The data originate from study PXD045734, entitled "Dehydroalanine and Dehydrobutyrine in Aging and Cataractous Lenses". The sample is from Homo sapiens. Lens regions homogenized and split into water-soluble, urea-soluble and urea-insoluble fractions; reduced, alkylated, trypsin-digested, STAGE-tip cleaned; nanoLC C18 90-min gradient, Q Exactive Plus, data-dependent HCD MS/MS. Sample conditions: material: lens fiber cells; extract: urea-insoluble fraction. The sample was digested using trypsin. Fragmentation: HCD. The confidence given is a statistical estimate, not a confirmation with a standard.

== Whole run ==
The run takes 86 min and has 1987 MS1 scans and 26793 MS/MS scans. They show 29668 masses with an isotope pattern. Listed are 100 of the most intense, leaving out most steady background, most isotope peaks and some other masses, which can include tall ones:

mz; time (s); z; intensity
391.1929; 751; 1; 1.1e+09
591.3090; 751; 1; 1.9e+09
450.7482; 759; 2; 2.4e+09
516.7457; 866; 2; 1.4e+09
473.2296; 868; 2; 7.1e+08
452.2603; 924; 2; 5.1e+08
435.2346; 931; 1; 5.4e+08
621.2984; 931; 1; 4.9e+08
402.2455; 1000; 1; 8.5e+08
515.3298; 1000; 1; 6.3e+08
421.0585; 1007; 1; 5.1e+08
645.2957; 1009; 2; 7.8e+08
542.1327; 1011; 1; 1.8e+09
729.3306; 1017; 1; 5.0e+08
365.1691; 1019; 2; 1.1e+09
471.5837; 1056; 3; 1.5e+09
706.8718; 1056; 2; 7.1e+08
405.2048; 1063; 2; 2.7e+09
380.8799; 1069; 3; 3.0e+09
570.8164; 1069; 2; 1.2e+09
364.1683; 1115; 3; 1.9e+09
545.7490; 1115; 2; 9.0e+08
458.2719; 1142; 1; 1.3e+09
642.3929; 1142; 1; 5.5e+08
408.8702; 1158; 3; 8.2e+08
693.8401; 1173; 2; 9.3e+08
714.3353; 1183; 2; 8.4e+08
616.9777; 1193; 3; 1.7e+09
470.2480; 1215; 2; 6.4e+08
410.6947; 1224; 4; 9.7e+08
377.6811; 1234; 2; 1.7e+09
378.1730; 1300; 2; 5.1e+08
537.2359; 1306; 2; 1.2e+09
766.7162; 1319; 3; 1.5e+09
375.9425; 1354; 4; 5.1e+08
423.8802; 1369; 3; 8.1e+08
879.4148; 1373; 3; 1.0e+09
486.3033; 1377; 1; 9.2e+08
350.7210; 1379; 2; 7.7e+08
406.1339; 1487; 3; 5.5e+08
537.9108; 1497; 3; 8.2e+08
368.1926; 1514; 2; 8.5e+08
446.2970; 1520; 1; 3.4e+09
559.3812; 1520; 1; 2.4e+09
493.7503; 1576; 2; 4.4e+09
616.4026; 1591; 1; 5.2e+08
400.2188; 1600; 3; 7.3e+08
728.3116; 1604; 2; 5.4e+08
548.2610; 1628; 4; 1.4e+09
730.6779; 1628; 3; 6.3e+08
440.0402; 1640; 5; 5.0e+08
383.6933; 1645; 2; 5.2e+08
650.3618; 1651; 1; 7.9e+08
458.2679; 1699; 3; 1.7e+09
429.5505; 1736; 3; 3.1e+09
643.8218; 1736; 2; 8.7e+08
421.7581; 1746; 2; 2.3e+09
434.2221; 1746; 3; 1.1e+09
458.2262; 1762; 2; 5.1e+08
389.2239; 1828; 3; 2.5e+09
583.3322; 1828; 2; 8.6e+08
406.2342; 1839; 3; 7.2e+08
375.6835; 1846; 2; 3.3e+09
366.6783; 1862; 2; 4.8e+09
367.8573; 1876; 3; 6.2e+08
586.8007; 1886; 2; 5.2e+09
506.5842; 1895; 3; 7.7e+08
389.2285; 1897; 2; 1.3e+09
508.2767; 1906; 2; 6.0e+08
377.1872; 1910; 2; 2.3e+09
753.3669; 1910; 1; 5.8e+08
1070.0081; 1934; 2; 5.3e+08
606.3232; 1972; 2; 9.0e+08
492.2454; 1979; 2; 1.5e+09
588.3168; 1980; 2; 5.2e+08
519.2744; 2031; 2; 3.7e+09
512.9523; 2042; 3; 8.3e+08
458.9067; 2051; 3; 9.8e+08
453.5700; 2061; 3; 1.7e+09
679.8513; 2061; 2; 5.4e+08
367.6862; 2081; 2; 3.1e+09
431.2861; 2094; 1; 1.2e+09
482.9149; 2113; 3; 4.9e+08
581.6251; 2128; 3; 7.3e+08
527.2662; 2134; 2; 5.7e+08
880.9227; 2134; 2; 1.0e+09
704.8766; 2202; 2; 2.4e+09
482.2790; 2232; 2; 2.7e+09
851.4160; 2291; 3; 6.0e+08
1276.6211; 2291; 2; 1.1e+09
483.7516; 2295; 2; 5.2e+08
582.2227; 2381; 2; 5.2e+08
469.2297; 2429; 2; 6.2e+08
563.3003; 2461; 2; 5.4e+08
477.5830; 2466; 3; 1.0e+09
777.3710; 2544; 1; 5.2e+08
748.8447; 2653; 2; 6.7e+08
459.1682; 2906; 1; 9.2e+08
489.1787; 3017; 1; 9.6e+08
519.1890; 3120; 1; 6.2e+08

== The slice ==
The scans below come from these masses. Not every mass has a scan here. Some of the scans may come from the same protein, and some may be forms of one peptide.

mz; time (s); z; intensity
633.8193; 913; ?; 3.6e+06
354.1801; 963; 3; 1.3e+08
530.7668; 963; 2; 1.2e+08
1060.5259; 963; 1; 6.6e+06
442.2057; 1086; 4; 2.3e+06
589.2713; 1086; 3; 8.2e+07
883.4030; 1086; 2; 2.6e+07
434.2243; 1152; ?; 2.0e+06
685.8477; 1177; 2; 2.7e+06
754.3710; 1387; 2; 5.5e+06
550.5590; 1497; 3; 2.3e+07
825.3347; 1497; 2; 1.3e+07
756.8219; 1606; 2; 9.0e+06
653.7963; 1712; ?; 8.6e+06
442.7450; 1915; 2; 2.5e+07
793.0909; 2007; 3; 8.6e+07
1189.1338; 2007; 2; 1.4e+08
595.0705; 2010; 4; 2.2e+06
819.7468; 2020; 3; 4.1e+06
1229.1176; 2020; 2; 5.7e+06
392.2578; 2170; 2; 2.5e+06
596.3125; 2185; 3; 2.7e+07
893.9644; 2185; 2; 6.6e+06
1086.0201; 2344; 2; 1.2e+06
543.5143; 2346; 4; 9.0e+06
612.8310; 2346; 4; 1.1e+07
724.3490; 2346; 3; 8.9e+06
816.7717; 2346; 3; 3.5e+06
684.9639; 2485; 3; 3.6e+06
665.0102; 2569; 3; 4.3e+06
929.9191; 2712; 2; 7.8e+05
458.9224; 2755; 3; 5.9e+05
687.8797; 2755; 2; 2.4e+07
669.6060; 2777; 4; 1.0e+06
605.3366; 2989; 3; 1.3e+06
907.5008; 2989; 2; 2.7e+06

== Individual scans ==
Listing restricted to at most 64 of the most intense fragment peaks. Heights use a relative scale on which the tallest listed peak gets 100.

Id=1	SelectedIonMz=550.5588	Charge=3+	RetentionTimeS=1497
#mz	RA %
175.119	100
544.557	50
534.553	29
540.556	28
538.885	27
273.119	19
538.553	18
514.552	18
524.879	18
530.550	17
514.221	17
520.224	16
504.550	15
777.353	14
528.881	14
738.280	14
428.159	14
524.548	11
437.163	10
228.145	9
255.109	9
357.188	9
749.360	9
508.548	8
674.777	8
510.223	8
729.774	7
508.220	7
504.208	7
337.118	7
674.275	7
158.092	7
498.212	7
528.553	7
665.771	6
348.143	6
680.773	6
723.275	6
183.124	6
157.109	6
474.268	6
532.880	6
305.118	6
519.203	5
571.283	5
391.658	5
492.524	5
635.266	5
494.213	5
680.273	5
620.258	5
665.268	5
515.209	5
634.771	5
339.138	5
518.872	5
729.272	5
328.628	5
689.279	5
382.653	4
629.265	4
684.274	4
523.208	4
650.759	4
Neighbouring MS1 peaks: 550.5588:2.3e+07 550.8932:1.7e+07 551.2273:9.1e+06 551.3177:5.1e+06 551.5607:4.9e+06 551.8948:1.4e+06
Sequence: unassigned

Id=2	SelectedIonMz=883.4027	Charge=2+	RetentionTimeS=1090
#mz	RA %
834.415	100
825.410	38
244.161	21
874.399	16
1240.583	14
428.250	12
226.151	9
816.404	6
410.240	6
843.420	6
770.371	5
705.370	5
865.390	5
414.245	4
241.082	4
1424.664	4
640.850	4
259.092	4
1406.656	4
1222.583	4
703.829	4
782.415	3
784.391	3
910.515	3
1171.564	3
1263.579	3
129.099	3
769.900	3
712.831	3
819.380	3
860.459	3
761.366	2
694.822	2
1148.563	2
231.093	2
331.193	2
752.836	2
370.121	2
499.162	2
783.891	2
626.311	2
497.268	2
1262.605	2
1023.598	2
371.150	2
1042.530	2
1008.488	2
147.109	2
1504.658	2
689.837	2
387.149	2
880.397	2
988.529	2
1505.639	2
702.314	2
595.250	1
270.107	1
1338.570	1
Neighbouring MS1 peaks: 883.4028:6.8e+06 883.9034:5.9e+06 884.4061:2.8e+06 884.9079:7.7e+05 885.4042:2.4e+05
Sequence: EEEEQLKRES(ph)PSPK (prob. 99%)
Protein: Gap junction alpha-3 protein (GJA3, Q9Y6H8)
Matched peaks:
- 244.161: y2
- 331.193: y3
- 428.250: y4
- 595.250: y5
- 880.397: y7
- 1008.488: y8
- 689.837: y11++
- 259.092: b2
- 1042.530: b8
- 1171.564: b9
- 1338.570: b10
- 410.240: y4-H2O
- 497.268: y5-H3PO4
- 626.311: y6-H3PO4
- 782.415: y7-H3PO4
- 910.515: y8-H3PO4
- 1023.598: y9-H3PO4
- 640.850: y11-H3PO4++
- 705.370: y12-H3PO4++
- 769.900: y13-H3PO4++
- 241.082: b2-H2O
- 370.121: b3-H2O
- 499.162: b4-H2O
- 1240.583: b10-H3PO4
- 1424.664: b12-H3PO4
- 1504.658: b12-H2O
- 1505.639: b12-NH3
- 712.831: b12-H3PO4++
- 761.366: b13-H3PO4++
- 231.093: a2
- 834.415: p-H3PO4++
- 874.399: p-H2O++
- 387.149: internal-EEQ
- 414.245: internal-KRE

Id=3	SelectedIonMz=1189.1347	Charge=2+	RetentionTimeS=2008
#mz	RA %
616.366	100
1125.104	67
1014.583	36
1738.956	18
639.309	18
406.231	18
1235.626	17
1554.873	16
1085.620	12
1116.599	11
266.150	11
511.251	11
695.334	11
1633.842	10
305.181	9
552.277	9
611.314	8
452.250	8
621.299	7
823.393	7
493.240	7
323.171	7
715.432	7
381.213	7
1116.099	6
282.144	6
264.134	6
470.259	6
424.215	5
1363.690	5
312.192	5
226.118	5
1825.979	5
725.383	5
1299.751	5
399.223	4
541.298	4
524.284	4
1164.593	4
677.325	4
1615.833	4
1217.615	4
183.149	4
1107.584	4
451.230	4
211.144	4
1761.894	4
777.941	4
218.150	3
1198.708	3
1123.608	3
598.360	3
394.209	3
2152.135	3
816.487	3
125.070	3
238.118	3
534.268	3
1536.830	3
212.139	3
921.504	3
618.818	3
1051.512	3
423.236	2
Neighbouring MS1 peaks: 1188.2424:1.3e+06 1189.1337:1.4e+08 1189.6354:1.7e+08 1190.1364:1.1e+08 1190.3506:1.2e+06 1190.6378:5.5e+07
Sequence: GAPPAGTSPSPGTTLAPTTVPITSAK (prob. 99%)
Protein: Beta-crystallin B1 (CRYBB1, P53674)
Matched peaks:
- 218.150: y2
- 305.181: y3
- 406.231: y4
- 616.366: y6
- 715.432: y7
- 816.487: y8
- 1014.583: y10
- 1085.620: y11
- 1198.708: y12
- 1299.751: y13
- 1554.873: y16
- 777.941: y16++
- 1738.956: y18
- 1825.979: y19
- 2152.135: y23
- 1125.104: y24++
- 226.118: b3
- 323.171: b4
- 394.209: b5
- 451.230: b6
- 552.277: b7
- 639.309: b8
- 823.393: b10
- 1363.690: b16
- 1761.894: b20
- 598.360: y6-H2O
- 1116.099: y24-H2O++
- 1116.599: y24-NH3++
- 534.268: b7-H2O
- 621.299: b8-H2O
- 423.236: a6
- 524.284: a7
- 611.314: a8
- 183.149: internal-PI-CO
- 211.144: internal-PI
- 264.134: internal-PSP-H2O
- 266.150: internal-APP
- 282.144: internal-PSP
- 312.192: internal-PIT
- 399.223: internal-PTTV
- 424.215: internal-PPAGT
- 470.259: internal-PGTTL
- 511.251: internal-PPAGTS
- 541.298: internal-PGTTLA

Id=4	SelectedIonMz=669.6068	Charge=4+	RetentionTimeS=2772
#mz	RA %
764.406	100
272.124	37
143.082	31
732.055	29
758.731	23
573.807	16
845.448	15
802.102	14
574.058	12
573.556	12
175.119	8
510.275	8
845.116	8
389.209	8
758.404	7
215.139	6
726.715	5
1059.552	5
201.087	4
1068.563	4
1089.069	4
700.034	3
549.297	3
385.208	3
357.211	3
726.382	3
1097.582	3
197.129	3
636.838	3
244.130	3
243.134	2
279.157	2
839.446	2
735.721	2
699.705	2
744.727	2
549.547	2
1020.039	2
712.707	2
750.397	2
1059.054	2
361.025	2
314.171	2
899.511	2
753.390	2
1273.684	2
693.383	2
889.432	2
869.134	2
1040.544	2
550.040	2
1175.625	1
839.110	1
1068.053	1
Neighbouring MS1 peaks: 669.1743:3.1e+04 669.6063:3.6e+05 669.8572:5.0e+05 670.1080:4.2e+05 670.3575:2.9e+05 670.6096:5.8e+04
Sequence: AAELPPGNYRLVVFELENFQGRR (prob. 90%)
Protein: Beta-crystallin B1 (CRYBB1, P53674)
Matched peaks:
- 175.119: y1
- 389.209: y6++
- 510.275: y8++
- 699.705: y17+++
- 1097.582: y18++
- 732.055: y18+++
- 802.102: y20+++
- 845.116: y21+++
- 143.082: b2
- 272.124: b3
- 385.208: b4
- 889.432: y7-NH3
- 1040.544: y17-NH3++
- 1089.069: y18-NH3++
- 244.130: a3
- 357.211: a4
- 201.087: internal-AE
- 215.139: internal-EL-CO
- 243.134: internal-EL
- 314.171: internal-AEL
- 700.034: y17+++ M+1
- 845.448: y21+++ M+1

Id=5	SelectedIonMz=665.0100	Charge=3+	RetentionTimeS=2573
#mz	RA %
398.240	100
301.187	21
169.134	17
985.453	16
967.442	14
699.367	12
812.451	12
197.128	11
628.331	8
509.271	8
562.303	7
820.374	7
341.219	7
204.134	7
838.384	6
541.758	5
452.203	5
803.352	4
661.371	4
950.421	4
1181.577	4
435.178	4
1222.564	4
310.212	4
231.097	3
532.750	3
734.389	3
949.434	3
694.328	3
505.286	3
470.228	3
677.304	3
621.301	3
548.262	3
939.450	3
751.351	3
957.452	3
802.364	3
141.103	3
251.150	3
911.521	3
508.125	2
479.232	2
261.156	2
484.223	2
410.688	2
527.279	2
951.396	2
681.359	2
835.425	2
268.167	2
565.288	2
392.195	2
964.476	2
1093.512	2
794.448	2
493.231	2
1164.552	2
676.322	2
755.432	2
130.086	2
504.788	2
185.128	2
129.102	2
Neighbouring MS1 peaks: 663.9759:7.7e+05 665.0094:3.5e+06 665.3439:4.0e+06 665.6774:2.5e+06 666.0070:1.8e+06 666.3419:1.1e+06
Sequence: not identified

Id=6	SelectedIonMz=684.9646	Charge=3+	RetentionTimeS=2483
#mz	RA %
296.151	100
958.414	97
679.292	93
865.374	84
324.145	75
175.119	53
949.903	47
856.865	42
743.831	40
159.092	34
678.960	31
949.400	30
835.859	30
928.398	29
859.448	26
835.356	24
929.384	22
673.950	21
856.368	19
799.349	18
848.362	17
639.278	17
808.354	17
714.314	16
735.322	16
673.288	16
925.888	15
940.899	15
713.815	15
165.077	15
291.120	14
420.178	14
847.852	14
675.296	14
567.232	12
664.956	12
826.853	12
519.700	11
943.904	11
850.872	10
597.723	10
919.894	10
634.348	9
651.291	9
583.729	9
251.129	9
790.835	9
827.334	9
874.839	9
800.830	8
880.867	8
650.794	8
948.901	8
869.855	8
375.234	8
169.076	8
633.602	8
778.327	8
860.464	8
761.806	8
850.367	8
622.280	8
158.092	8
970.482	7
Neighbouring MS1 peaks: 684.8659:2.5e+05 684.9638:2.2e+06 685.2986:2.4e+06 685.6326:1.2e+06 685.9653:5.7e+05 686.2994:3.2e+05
Sequence: no peptide assigned

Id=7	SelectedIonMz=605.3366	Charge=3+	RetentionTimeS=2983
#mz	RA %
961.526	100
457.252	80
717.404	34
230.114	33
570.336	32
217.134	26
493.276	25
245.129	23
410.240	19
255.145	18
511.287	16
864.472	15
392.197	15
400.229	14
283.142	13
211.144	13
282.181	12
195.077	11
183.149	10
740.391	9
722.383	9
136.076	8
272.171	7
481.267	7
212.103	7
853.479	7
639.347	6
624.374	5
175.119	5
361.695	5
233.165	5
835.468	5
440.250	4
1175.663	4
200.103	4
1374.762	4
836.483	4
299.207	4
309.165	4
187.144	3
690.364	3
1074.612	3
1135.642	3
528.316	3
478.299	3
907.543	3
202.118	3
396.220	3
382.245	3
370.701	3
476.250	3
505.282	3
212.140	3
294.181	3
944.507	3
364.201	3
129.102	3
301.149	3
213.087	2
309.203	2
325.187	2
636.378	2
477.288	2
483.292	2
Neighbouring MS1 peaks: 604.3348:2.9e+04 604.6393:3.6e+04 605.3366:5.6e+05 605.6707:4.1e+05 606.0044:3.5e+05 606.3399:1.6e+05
Sequence: TQPLAQTLPFFLGGAPR (prob. 99%)
Protein: Lens epithelial cell protein LEP503 (LENEP, Q9Y5L5)
Matched peaks:
- 175.119: y1
- 272.171: y2
- 400.229: y4
- 457.252: y5
- 570.336: y6
- 717.404: y7
- 864.472: y8
- 961.526: y9
- 481.267: y9++
- 1074.612: y10
- 1175.663: y11
- 1374.762: y13
- 230.114: b2
- 440.250: b4
- 511.287: b5
- 639.347: b6
- 740.391: b7
- 853.479: b8
- 255.145: y2-NH3
- 944.507: y9-NH3
- 212.103: b2-H2O
- 213.087: b2-NH3
- 493.276: b5-H2O
- 722.383: b7-H2O
- 835.468: b8-H2O
- 202.118: a2
- 483.292: a5
- 183.149: internal-PL-CO
- 200.103: internal-AQ
- 211.144: internal-PL
- 217.134: internal-PF-CO
- 245.129: internal-PF
- 282.181: internal-PLA
- 283.142: internal-GGAP
- 301.149: internal-AQT
- 392.197: internal-PFF
- 410.240: internal-QPLA
- 505.282: internal-LPFF
- 624.374: internal-PLAQTL

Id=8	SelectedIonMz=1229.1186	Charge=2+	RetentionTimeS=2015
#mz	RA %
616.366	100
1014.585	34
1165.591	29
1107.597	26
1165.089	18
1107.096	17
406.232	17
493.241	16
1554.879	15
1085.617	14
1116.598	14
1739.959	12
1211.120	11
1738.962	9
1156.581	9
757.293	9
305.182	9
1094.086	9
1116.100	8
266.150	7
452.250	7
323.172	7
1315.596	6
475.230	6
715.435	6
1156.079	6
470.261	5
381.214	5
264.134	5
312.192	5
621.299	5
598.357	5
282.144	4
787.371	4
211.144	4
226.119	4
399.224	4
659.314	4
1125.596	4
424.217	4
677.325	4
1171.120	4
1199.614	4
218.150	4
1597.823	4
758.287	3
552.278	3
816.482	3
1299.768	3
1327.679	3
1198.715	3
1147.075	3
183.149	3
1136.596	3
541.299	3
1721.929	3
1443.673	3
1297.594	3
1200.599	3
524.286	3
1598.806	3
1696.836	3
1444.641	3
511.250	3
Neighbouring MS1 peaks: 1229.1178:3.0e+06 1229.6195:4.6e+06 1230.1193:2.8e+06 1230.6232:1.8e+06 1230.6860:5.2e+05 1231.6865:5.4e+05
Against scan 3, this peptide measures about 79.97 Da heavier. Shared peaks include scan 3's y6, y7, y8, y10, y11, y12, y16 and y18. Moved by the same mass, divided by the ion's charge: scan 3's y24++ to 1165.089.
Sequence: GAPPAGTS(ph)PSPGTTLAPTTVPITSAK (prob. 95%)
Protein: Beta-crystallin B1 (CRYBB1, P53674)
Matched peaks:
- 218.150: y2
- 305.182: y3
- 406.232: y4
- 616.366: y6
- 715.435: y7
- 816.482: y8
- 1014.585: y10
- 1085.617: y11
- 1198.715: y12
- 1554.879: y16
- 1738.962: y18
- 1165.089: y24++
- 1200.599: y25++
- 226.119: b3
- 323.172: b4
- 552.278: b7
- 598.357: y6-H2O
- 1721.929: y18-NH3
- 1116.100: y24-H3PO4++
- 1156.079: y24-H2O++
- 1156.581: y24-NH3++
- 621.299: b8-H3PO4
- 524.286: a7
- 183.149: internal-PI-CO
- 211.144: internal-PI
- 264.134: internal-PSP-H2O
- 266.150: internal-APP
- 282.144: internal-PSP
- 312.192: internal-PIT
- 399.224: internal-PTTV
- 424.217: internal-PPAGT
- 470.261: internal-PGTTL
- 541.299: internal-PGTTLA
- 1116.598: y24-H3PO4++ M+1
- 1165.591: y24++ M+1
- 1739.959: y18 M+1

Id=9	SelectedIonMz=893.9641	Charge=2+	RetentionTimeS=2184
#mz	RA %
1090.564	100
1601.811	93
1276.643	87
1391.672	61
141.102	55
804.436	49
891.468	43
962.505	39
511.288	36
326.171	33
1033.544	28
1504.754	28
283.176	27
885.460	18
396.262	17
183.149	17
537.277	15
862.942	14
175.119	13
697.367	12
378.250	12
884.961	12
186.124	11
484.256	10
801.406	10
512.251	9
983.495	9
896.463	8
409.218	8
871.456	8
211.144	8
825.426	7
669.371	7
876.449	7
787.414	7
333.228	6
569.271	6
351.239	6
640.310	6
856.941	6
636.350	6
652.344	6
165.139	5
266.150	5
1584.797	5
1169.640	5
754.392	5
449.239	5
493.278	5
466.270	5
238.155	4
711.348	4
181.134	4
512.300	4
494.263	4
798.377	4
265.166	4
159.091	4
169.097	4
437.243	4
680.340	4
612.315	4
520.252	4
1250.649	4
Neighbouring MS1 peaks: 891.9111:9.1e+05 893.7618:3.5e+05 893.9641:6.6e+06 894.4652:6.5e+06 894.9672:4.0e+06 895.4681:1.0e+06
Sequence: (cam)-KPIDWGAASPAVQSFR (prob. 85%)
Protein: Gamma-crystallin S (CRYGS, P22914)
Matched peaks:
- 175.119: y1
- 409.218: y3
- 537.277: y4
- 636.350: y5
- 804.436: y7
- 891.468: y8
- 962.505: y9
- 1033.544: y10
- 1090.564: y11
- 1276.643: y12
- 1391.672: y13
- 1504.754: y14
- 1601.811: y15
- 801.406: y15++
- 186.124: b1
- 283.176: b2
- 396.262: b3
- 511.288: b4
- 697.367: b5
- 754.392: b6
- 825.426: b7
- 896.463: b8
- 983.495: b9
- 1250.649: b12
- 520.252: y4-NH3
- 787.414: y7-NH3
- 265.166: b2-H2O
- 266.150: b2-NH3
- 378.250: b3-H2O
- 493.278: b4-H2O
- 494.263: b4-NH3
- 680.340: b5-NH3
- 669.371: a5
- 884.961: p-H2O++
- 885.460: p-NH3++
- 141.102: internal-PA-CO
- 169.097: internal-PA
- 183.149: internal-PI-CO
- 211.144: internal-PI
- 326.171: internal-PID
- 512.251: internal-PIDW
- 569.271: internal-PIDWG
- 640.310: internal-PIDWGA
- 159.091: immonium W

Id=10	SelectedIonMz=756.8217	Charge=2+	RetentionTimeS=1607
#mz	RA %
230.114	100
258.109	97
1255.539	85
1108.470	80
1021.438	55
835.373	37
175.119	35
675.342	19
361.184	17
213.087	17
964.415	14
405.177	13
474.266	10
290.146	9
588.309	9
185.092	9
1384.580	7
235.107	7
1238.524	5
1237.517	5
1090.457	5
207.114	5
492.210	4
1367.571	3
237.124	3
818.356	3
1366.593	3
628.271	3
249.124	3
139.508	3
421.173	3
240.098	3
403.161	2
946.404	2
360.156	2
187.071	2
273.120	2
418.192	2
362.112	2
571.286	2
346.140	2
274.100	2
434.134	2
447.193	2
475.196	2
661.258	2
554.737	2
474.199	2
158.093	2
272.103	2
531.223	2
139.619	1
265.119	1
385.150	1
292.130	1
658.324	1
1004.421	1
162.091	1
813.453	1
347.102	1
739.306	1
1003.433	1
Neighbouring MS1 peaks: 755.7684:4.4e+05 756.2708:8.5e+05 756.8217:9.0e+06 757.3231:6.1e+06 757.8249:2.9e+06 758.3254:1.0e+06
Sequence: (cam)-AEFSGEC(cam)SNLADR (prob. 80%)
Protein: Beta-crystallin B1 (CRYBB1, P53674), if the peptide is right
Matched peaks:
- 175.119: y1
- 290.146: y2
- 361.184: y3
- 474.266: y4
- 588.309: y5
- 675.342: y6
- 835.373: y7
- 418.192: y7++
- 964.415: y8
- 1021.438: y9
- 1108.470: y10
- 554.737: y10++
- 1255.539: y11
- 628.271: y11++
- 1384.580: y12
- 258.109: b2
- 405.177: b3
- 492.210: b4
- 158.093: y1-NH3
- 273.120: y2-NH3
- 571.286: y5-NH3
- 946.404: y8-H2O
- 1003.433: y9-H2O
- 1090.457: y10-H2O
- 1237.517: y11-H2O
- 240.098: b2-H2O
- 474.199: b4-H2O
- 531.223: b5-H2O
- 230.114: a2
- 187.071: internal-GE
- 207.114: internal-FS-CO
- 235.107: internal-FS
- 292.130: internal-FSG
- 347.102: internal-GEC(cam)
- 362.112: internal-C(cam)SN
- 421.173: internal-EFSG
- 434.134: internal-SGEC(cam)
- 475.196: internal-C(cam)SNL
- 1238.524: y11-H2O M+1

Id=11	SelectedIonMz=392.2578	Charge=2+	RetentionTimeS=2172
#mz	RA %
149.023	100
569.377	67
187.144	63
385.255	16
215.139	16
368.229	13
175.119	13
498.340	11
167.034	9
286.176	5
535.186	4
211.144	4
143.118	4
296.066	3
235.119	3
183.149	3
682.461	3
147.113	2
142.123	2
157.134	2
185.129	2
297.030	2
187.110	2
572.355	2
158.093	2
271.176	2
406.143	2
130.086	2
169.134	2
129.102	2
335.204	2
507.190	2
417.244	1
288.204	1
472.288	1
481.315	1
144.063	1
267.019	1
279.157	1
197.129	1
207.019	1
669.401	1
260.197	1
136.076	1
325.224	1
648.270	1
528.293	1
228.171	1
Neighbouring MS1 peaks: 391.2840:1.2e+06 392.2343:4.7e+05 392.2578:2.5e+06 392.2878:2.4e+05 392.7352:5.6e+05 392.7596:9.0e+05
Sequence: TLALPLR (prob. 99%)
Protein: Protein MGARP (MGARP, Q8TDB4)
Matched peaks:
- 175.119: y1
- 288.204: y2
- 385.255: y3
- 498.340: y4
- 569.377: y5
- 682.461: y6
- 215.139: b2
- 286.176: b3
- 158.093: y1-NH3
- 271.176: y2-NH3
- 368.229: y3-NH3
- 481.315: y4-NH3
- 197.129: b2-H2O
- 187.144: a2
- 157.134: internal-LA-CO
- 183.149: internal-LP-CO
- 185.129: internal-LA
- 211.144: internal-LP

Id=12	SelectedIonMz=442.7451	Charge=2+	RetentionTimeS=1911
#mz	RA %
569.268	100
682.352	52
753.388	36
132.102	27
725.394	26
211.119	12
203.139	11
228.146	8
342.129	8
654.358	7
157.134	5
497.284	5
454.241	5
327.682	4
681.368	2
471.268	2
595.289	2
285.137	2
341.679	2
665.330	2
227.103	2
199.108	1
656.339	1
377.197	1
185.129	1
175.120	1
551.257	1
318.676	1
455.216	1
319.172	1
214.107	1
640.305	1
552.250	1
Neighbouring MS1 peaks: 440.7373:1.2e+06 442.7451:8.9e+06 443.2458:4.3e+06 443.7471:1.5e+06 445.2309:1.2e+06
Sequence: ARPEDLAI (prob. 99%)
Protein: Gap junction alpha-3 protein (GJA3, Q9Y6H8)
Matched peaks:
- 132.102: y1
- 203.139: y2
- 228.146: b2
- 454.241: b4
- 569.268: b5
- 285.137: b5++
- 682.352: b6
- 341.679: b6++
- 753.388: b7
- 377.197: b7++
- 185.129: y2-H2O
- 211.119: b2-NH3
- 551.257: b5-H2O
- 665.330: b6-NH3
- 654.358: a6
- 725.394: a7
- 199.108: internal-PE-CO
- 227.103: internal-PE
- 342.129: internal-PED
- 455.216: internal-PEDL

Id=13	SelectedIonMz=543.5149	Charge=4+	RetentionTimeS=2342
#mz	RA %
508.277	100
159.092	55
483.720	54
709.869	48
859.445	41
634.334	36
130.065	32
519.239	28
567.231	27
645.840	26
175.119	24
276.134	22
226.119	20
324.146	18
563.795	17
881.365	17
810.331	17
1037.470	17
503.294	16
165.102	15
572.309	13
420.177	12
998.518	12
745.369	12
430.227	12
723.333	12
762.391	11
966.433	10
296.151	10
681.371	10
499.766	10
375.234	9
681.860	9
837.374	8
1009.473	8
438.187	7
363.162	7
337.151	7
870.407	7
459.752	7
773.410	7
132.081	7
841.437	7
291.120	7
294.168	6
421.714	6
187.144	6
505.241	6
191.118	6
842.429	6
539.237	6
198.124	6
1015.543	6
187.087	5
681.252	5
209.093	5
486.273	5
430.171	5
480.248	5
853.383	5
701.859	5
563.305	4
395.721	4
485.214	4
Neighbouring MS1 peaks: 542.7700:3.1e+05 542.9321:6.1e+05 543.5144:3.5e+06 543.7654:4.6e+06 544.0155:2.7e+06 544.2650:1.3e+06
Sequence: HWNEWGAFQPQMQSLRR (prob. 99%)
Protein: Beta-crystallin B1 (CRYBB1, P53674)
Matched peaks:
- 175.119: y1
- 395.721: y6++
- 459.752: y7++
- 1015.543: y8
- 508.277: y8++
- 572.309: y9++
- 645.840: y10++
- 709.869: y12++
- 324.146: b2
- 438.187: b3
- 567.231: b4
- 810.331: b6
- 881.365: b7
- 773.410: y6-NH3
- 998.518: y8-NH3
- 499.766: y8-NH3++
- 563.305: y9-H2O++
- 563.795: y9-NH3++
- 420.177: b3-H2O
- 296.151: a2
- 539.237: a4
- 198.124: internal-QP-CO
- 226.119: internal-QP
- 276.134: internal-FQ
- 430.171: internal-WNE
- 485.214: internal-QPQM
- 159.092: immonium W

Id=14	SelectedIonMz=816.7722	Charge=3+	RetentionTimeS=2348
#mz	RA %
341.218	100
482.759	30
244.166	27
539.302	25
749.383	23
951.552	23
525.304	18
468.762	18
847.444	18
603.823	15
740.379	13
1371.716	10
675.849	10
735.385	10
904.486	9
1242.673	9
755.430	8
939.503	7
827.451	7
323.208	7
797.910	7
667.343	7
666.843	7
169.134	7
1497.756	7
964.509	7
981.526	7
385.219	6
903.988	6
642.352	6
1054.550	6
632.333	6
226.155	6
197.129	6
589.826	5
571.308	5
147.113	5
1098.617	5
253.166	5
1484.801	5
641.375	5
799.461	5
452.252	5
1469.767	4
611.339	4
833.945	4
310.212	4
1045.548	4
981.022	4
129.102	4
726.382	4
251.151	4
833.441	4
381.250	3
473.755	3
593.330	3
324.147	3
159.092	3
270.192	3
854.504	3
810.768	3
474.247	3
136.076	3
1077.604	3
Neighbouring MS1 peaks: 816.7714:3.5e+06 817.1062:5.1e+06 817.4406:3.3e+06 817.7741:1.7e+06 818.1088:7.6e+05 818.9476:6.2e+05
Sequence: LRDKQWHLEGSFPVLATEPPK (prob. 99%)
Protein: Beta-crystallin B1 (CRYBB1, P53674)
Matched peaks:
- 147.113: y1
- 244.166: y2
- 341.218: y3
- 571.308: y5
- 642.352: y6
- 755.430: y7
- 854.504: y8
- 951.552: y9
- 1098.617: y10
- 593.330: y11++
- 1242.673: y12
- 1371.716: y13
- 1484.801: y14
- 270.192: b2
- 385.219: b3
- 641.375: b5
- 827.451: b6
- 964.509: b7
- 482.759: b7++
- 1077.604: b8
- 539.302: b8++
- 603.823: b9++
- 632.333: b10++
- 675.849: b11++
- 1497.756: b12
- 749.383: b12++
- 797.910: b13++
- 847.444: b14++
- 903.988: b15++
- 939.503: b16++
- 1054.550: b18++
- 129.102: y1-H2O
- 226.155: y2-H2O
- 323.208: y3-H2O
- 452.252: y4-H2O
- 253.166: b2-NH3
- 473.755: b7-H2O++
- 474.247: b7-NH3++
- 666.843: b11-H2O++
- 740.379: b12-H2O++
- 981.022: b17-H2O++
- 1045.548: b18-H2O++
- 799.461: a6
- 1469.767: a12
- 810.768: p-H2O+++
- 169.134: internal-PV-CO
- 197.129: internal-PV
- 251.151: internal-HL
- 310.212: internal-PVL
- 324.147: internal-WH
- 381.250: internal-PVLA
- 611.339: internal-PVLATE
- 159.092: immonium W
- 667.343: b11-H2O++ M+1
- 904.486: b15++ M+1
- 981.526: b17-H2O++ M+1

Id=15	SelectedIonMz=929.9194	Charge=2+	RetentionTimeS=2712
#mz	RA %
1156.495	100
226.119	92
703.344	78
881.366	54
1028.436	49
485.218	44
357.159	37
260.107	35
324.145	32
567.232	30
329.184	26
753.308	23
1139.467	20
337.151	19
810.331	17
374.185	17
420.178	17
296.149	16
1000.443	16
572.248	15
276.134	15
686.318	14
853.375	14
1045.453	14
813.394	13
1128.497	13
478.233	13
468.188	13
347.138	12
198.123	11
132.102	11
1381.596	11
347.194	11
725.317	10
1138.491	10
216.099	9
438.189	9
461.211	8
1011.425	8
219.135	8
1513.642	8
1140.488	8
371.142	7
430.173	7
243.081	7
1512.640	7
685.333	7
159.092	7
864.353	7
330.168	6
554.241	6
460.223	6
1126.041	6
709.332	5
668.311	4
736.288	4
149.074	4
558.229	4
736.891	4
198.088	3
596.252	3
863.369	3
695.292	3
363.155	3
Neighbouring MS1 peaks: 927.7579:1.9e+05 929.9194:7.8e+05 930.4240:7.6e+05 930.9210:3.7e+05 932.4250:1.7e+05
Against scan 13, the neutral mass is about 312.21 Da lighter. The peaks in common include that scan's b2, b3, b4, b6 and b7. Shifted by that mass: that scan's y8 to 703.344 (y6 here).
Sequence: HWNEWGAFQPQMQSL (prob. 99%)
Protein: Beta-crystallin B1 (CRYBB1, P53674)
Matched peaks:
- 132.102: y1
- 219.135: y2
- 347.194: y3
- 478.233: y4
- 703.344: y6
- 324.145: b2
- 438.189: b3
- 567.232: b4
- 753.308: b5
- 810.331: b6
- 881.366: b7
- 1028.436: b8
- 1156.495: b9
- 1381.596: b11
- 1512.640: b12
- 329.184: y3-H2O
- 330.168: y3-NH3
- 460.223: y4-H2O
- 461.211: y4-NH3
- 685.333: y6-H2O
- 686.318: y6-NH3
- 813.394: y7-H2O
- 420.178: b3-H2O
- 736.288: b5-NH3
- 1138.491: b9-H2O
- 1139.467: b9-NH3
- 296.149: a2
- 725.317: a5
- 853.375: a7
- 1000.443: a8
- 1128.497: a9
- 198.088: internal-QS-H2O
- 198.123: internal-QP-CO
- 216.099: internal-QS
- 226.119: internal-QP
- 260.107: internal-QM
- 276.134: internal-FQ
- 347.138: internal-MQS
- 357.159: internal-PQM
- 430.173: internal-WNE
- 485.218: internal-QPQM
- 572.248: internal-PQMQS
- 159.092: immonium W
- 1513.642: b12 M+1

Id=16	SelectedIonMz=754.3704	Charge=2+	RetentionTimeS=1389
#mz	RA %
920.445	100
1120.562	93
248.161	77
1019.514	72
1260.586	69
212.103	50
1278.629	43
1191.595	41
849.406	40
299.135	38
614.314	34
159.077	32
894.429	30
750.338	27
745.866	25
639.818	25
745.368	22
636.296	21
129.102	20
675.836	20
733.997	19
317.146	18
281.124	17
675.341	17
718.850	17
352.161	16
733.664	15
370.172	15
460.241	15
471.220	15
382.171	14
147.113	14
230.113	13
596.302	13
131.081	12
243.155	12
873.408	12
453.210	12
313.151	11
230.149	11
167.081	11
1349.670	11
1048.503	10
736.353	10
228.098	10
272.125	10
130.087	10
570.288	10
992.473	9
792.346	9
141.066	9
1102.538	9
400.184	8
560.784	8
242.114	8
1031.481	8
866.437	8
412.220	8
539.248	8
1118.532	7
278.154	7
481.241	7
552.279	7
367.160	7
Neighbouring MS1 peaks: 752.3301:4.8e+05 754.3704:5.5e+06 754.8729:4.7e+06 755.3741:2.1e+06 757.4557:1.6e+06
Sequence: not identified

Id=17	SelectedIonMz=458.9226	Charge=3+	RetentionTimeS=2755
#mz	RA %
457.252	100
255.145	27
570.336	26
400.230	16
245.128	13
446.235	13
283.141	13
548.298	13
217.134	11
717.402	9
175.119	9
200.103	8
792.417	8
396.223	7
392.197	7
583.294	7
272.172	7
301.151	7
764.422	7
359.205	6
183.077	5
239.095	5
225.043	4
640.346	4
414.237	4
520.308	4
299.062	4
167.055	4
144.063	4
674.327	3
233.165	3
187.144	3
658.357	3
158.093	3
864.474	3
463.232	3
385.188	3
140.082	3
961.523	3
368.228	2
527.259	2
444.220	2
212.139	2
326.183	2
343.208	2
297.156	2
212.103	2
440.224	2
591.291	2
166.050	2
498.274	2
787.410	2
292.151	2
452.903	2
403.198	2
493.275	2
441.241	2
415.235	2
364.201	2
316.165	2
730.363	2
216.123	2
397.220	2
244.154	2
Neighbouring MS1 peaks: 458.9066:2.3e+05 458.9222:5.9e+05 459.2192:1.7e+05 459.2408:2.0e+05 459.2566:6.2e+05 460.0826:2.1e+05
Against scan 7, the neutral mass is about 439.24 Da lighter. Recurring here: that scan's y1, y2, y4, y5, y6, y7, y8 and y9. Moved by the same mass: scan 7's b6 to 200.103 (b2 here), b7 to 301.151 (b3 here), b8 to 414.237 (b4 here).
Sequence: AQTLPFFLGGAPR (prob. 99%)
Protein: Lens epithelial cell protein LEP503 (LENEP, Q9Y5L5)
Matched peaks:
- 175.119: y1
- 272.172: y2
- 343.208: y3
- 400.230: y4
- 457.252: y5
- 570.336: y6
- 717.402: y7
- 359.205: y7++
- 864.474: y8
- 961.523: y9
- 200.103: b2
- 301.151: b3
- 414.237: b4
- 658.357: b6
- 158.093: y1-NH3
- 255.145: y2-NH3
- 326.183: y3-NH3
- 440.224: y5-NH3
- 183.077: b2-NH3
- 283.141: b3-H2O
- 396.223: b4-H2O
- 493.275: b5-H2O
- 640.346: b6-H2O
- 787.410: b7-H2O
- 217.134: internal-PF-CO
- 245.128: internal-PF
- 392.197: internal-PFF

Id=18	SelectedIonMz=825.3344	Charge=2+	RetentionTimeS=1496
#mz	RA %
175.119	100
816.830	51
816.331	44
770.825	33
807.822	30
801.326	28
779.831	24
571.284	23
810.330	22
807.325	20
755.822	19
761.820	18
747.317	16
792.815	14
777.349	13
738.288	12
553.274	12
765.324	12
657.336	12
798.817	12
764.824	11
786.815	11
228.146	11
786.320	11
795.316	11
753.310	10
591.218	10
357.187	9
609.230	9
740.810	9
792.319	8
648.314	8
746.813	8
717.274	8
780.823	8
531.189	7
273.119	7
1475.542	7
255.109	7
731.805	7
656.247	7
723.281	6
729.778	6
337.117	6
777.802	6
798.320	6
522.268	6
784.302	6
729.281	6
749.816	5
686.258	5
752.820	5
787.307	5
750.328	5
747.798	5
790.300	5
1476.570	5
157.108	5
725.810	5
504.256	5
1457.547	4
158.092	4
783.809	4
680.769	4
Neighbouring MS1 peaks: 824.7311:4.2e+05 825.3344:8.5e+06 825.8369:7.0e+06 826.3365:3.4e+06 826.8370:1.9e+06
Sequence: RAEFSGEC(cam)SNLADR plus a calcium ion in place of two protons (+37.947 Da), site not determined (prob. 40%)
Protein: Beta-crystallin B1 (CRYBB1, P53674), if the peptide is right
Matched peaks:
- 175.119: y1
- 228.146: b2
- 357.187: b3
- 504.256: b4
- 648.314: b6
- 680.769: b12++
- 1475.542: b13
- 738.288: b13++
- 157.108: y1-H2O
- 158.092: y1-NH3
- 273.119: y2-NH3
- 571.284: y5-NH3
- 657.336: y6-H2O
- 1457.547: b13-H2O
- 729.281: b13-H2O++
- 729.778: b13-NH3++
- 816.331: p-H2O++
- 816.830: p-NH3++

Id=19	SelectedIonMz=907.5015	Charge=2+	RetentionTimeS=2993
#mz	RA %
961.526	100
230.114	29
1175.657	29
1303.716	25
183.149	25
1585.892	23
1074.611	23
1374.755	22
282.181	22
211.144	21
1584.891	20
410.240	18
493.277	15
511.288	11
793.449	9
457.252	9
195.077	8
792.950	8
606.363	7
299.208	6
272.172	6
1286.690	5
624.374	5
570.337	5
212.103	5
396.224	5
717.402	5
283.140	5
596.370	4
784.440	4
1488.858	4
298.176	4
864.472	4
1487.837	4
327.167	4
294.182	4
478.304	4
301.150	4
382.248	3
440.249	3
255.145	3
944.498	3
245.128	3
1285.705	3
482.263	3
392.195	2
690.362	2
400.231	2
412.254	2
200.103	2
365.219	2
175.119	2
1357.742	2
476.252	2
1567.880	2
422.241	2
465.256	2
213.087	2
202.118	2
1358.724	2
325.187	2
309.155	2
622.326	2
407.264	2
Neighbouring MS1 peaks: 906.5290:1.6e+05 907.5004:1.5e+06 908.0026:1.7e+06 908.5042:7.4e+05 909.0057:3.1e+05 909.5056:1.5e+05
The same neutral mass as scan 7, in a different charge state and at about the same time. Shared peaks include scan 7's y5, y6, y7, y8, y9, y10, y11 and y13.
Sequence: TQPLAQTLPFFLGGAPR (prob. 99%)
Protein: Lens epithelial cell protein LEP503 (LENEP, Q9Y5L5)
Matched peaks:
- 175.119: y1
- 272.172: y2
- 400.231: y4
- 457.252: y5
- 570.337: y6
- 717.402: y7
- 864.472: y8
- 961.526: y9
- 1074.611: y10
- 1175.657: y11
- 1303.716: y12
- 1374.755: y13
- 1487.837: y14
- 1584.891: y15
- 792.950: y15++
- 230.114: b2
- 327.167: b3
- 440.249: b4
- 511.288: b5
- 1357.742: b12
- 255.145: y2-NH3
- 944.498: y9-NH3
- 1285.705: y12-H2O
- 1286.690: y12-NH3
- 784.440: y15-NH3++
- 212.103: b2-H2O
- 213.087: b2-NH3
- 309.155: b3-H2O
- 422.241: b4-H2O
- 493.277: b5-H2O
- 622.326: b6-NH3
- 202.118: a2
- 412.254: a4
- 183.149: internal-PL-CO
- 200.103: internal-AQ
- 211.144: internal-PL
- 245.128: internal-PF
- 282.181: internal-PLA
- 283.140: internal-GGAP
- 301.150: internal-AQT
- 392.195: internal-PFF
- 410.240: internal-QPLA
- 624.374: internal-PLAQTL
- 793.449: y15++ M+1
- 1585.892: y15 M+1

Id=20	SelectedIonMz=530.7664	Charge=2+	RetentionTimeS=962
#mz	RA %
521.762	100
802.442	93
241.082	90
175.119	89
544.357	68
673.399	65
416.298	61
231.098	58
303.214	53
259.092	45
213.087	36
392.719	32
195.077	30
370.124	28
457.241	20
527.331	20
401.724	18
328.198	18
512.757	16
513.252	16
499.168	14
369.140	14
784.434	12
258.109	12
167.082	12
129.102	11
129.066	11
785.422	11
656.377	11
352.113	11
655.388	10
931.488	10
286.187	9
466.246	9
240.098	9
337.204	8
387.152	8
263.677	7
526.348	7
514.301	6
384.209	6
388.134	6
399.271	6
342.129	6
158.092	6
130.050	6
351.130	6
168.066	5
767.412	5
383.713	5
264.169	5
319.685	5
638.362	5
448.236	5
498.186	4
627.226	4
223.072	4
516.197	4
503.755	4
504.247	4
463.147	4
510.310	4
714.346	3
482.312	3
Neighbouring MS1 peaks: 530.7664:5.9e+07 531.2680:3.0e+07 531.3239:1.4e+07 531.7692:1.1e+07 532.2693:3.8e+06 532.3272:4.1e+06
Compared with scan 2, this peptide measures about 705.27 Da lighter. Shared peaks include that scan's b2. Shifted by that mass, divided by the ion's charge: that scan's y7 to 175.119 (y1 here), y8 to 303.214 (y2 here), y11++ to 337.204 (y5++ here).
Sequence: EEEEQLKR (prob. 99%)
Protein: Gap junction alpha-3 protein (GJA3, Q9Y6H8)
Matched peaks:
- 175.119: y1
- 303.214: y2
- 416.298: y3
- 544.357: y4
- 673.399: y5
- 337.204: y5++
- 802.442: y6
- 401.724: y6++
- 931.488: y7
- 466.246: y7++
- 259.092: b2
- 388.134: b3
- 158.092: y1-NH3
- 286.187: y2-NH3
- 399.271: y3-NH3
- 526.348: y4-H2O
- 527.331: y4-NH3
- 264.169: y4-NH3++
- 655.388: y5-H2O
- 656.377: y5-NH3
- 328.198: y5-H2O++
- 784.434: y6-H2O
- 785.422: y6-NH3
- 392.719: y6-H2O++
- 457.241: y7-H2O++
- 241.082: b2-H2O
- 370.124: b3-H2O
- 499.168: b4-H2O
- 627.226: b5-H2O
- 231.098: a2
- 521.762: p-H2O++
- 240.098: internal-EQ-H2O
- 258.109: internal-EQ
- 369.140: internal-EEQ-H2O
- 387.152: internal-EEQ
- 516.197: internal-EEEQ

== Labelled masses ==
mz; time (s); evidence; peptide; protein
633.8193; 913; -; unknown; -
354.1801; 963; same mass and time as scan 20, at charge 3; EEEEQLKR; GJA3
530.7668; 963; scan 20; EEEEQLKR; GJA3
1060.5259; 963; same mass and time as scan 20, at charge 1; EEEEQLKR; GJA3
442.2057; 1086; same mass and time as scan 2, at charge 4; EEEEQLKRES(ph)PSPK; GJA3
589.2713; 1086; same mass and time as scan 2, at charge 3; EEEEQLKRES(ph)PSPK; GJA3
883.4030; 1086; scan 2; EEEEQLKRES(ph)PSPK; GJA3
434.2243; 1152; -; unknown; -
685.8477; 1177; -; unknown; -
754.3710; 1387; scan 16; unknown; -
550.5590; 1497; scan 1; unknown; -
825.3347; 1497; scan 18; RAEFSGEC(cam)SNLADR plus a calcium ion in place of two protons (+37.947 Da), site not determined (only a guess); CRYBB1, if the peptide is right
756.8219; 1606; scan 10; (cam)-AEFSGEC(cam)SNLADR (uncertain); CRYBB1, if the peptide is right
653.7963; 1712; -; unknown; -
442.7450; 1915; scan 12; ARPEDLAI; GJA3
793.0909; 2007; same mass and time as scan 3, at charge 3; GAPPAGTSPSPGTTLAPTTVPITSAK; CRYBB1
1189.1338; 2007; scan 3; GAPPAGTSPSPGTTLAPTTVPITSAK; CRYBB1
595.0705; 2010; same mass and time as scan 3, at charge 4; GAPPAGTSPSPGTTLAPTTVPITSAK; CRYBB1
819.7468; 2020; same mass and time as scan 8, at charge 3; GAPPAGTS(ph)PSPGTTLAPTTVPITSAK; CRYBB1
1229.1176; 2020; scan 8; GAPPAGTS(ph)PSPGTTLAPTTVPITSAK; CRYBB1
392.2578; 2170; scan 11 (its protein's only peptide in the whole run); TLALPLR; MGARP (rests on one peptide)
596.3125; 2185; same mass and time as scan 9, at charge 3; (cam)-KPIDWGAASPAVQSFR; CRYGS
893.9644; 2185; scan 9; (cam)-KPIDWGAASPAVQSFR; CRYGS
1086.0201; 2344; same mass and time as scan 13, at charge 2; HWNEWGAFQPQMQSLRR; CRYBB1
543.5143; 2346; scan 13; HWNEWGAFQPQMQSLRR; CRYBB1
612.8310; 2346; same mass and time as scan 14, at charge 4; LRDKQWHLEGSFPVLATEPPK; CRYBB1
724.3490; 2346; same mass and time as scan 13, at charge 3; HWNEWGAFQPQMQSLRR; CRYBB1
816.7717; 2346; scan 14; LRDKQWHLEGSFPVLATEPPK; CRYBB1
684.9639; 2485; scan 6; unknown; -
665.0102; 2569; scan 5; unknown; -
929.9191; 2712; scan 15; HWNEWGAFQPQMQSL; CRYBB1
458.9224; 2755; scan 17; AQTLPFFLGGAPR; LENEP
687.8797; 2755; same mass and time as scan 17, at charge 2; AQTLPFFLGGAPR; LENEP
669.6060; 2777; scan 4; AAELPPGNYRLVVFELENFQGRR; CRYBB1
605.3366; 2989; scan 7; TQPLAQTLPFFLGGAPR; LENEP
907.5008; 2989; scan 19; TQPLAQTLPFFLGGAPR; LENEP

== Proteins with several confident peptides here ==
- Scans 2, 12 and 20: 3 peptides of Gap junction alpha-3 protein (GJA3, Q9Y6H8). These scans cover residues 110-123 and 428-435 of its 435 residues.
- Scans 3, 4, 8, 13, 14 and 15: 5 peptides of Beta-crystallin B1 (CRYBB1, P53674). These scans cover residues 25-73 and 215-252 of its 252 residues. Scans 10 and 18 may belong here too.
- Scans 7, 17 and 19: 2 peptides of Lens epithelial cell protein LEP503 (LENEP, Q9Y5L5). These scans cover residues 5-21 of its 61 residues.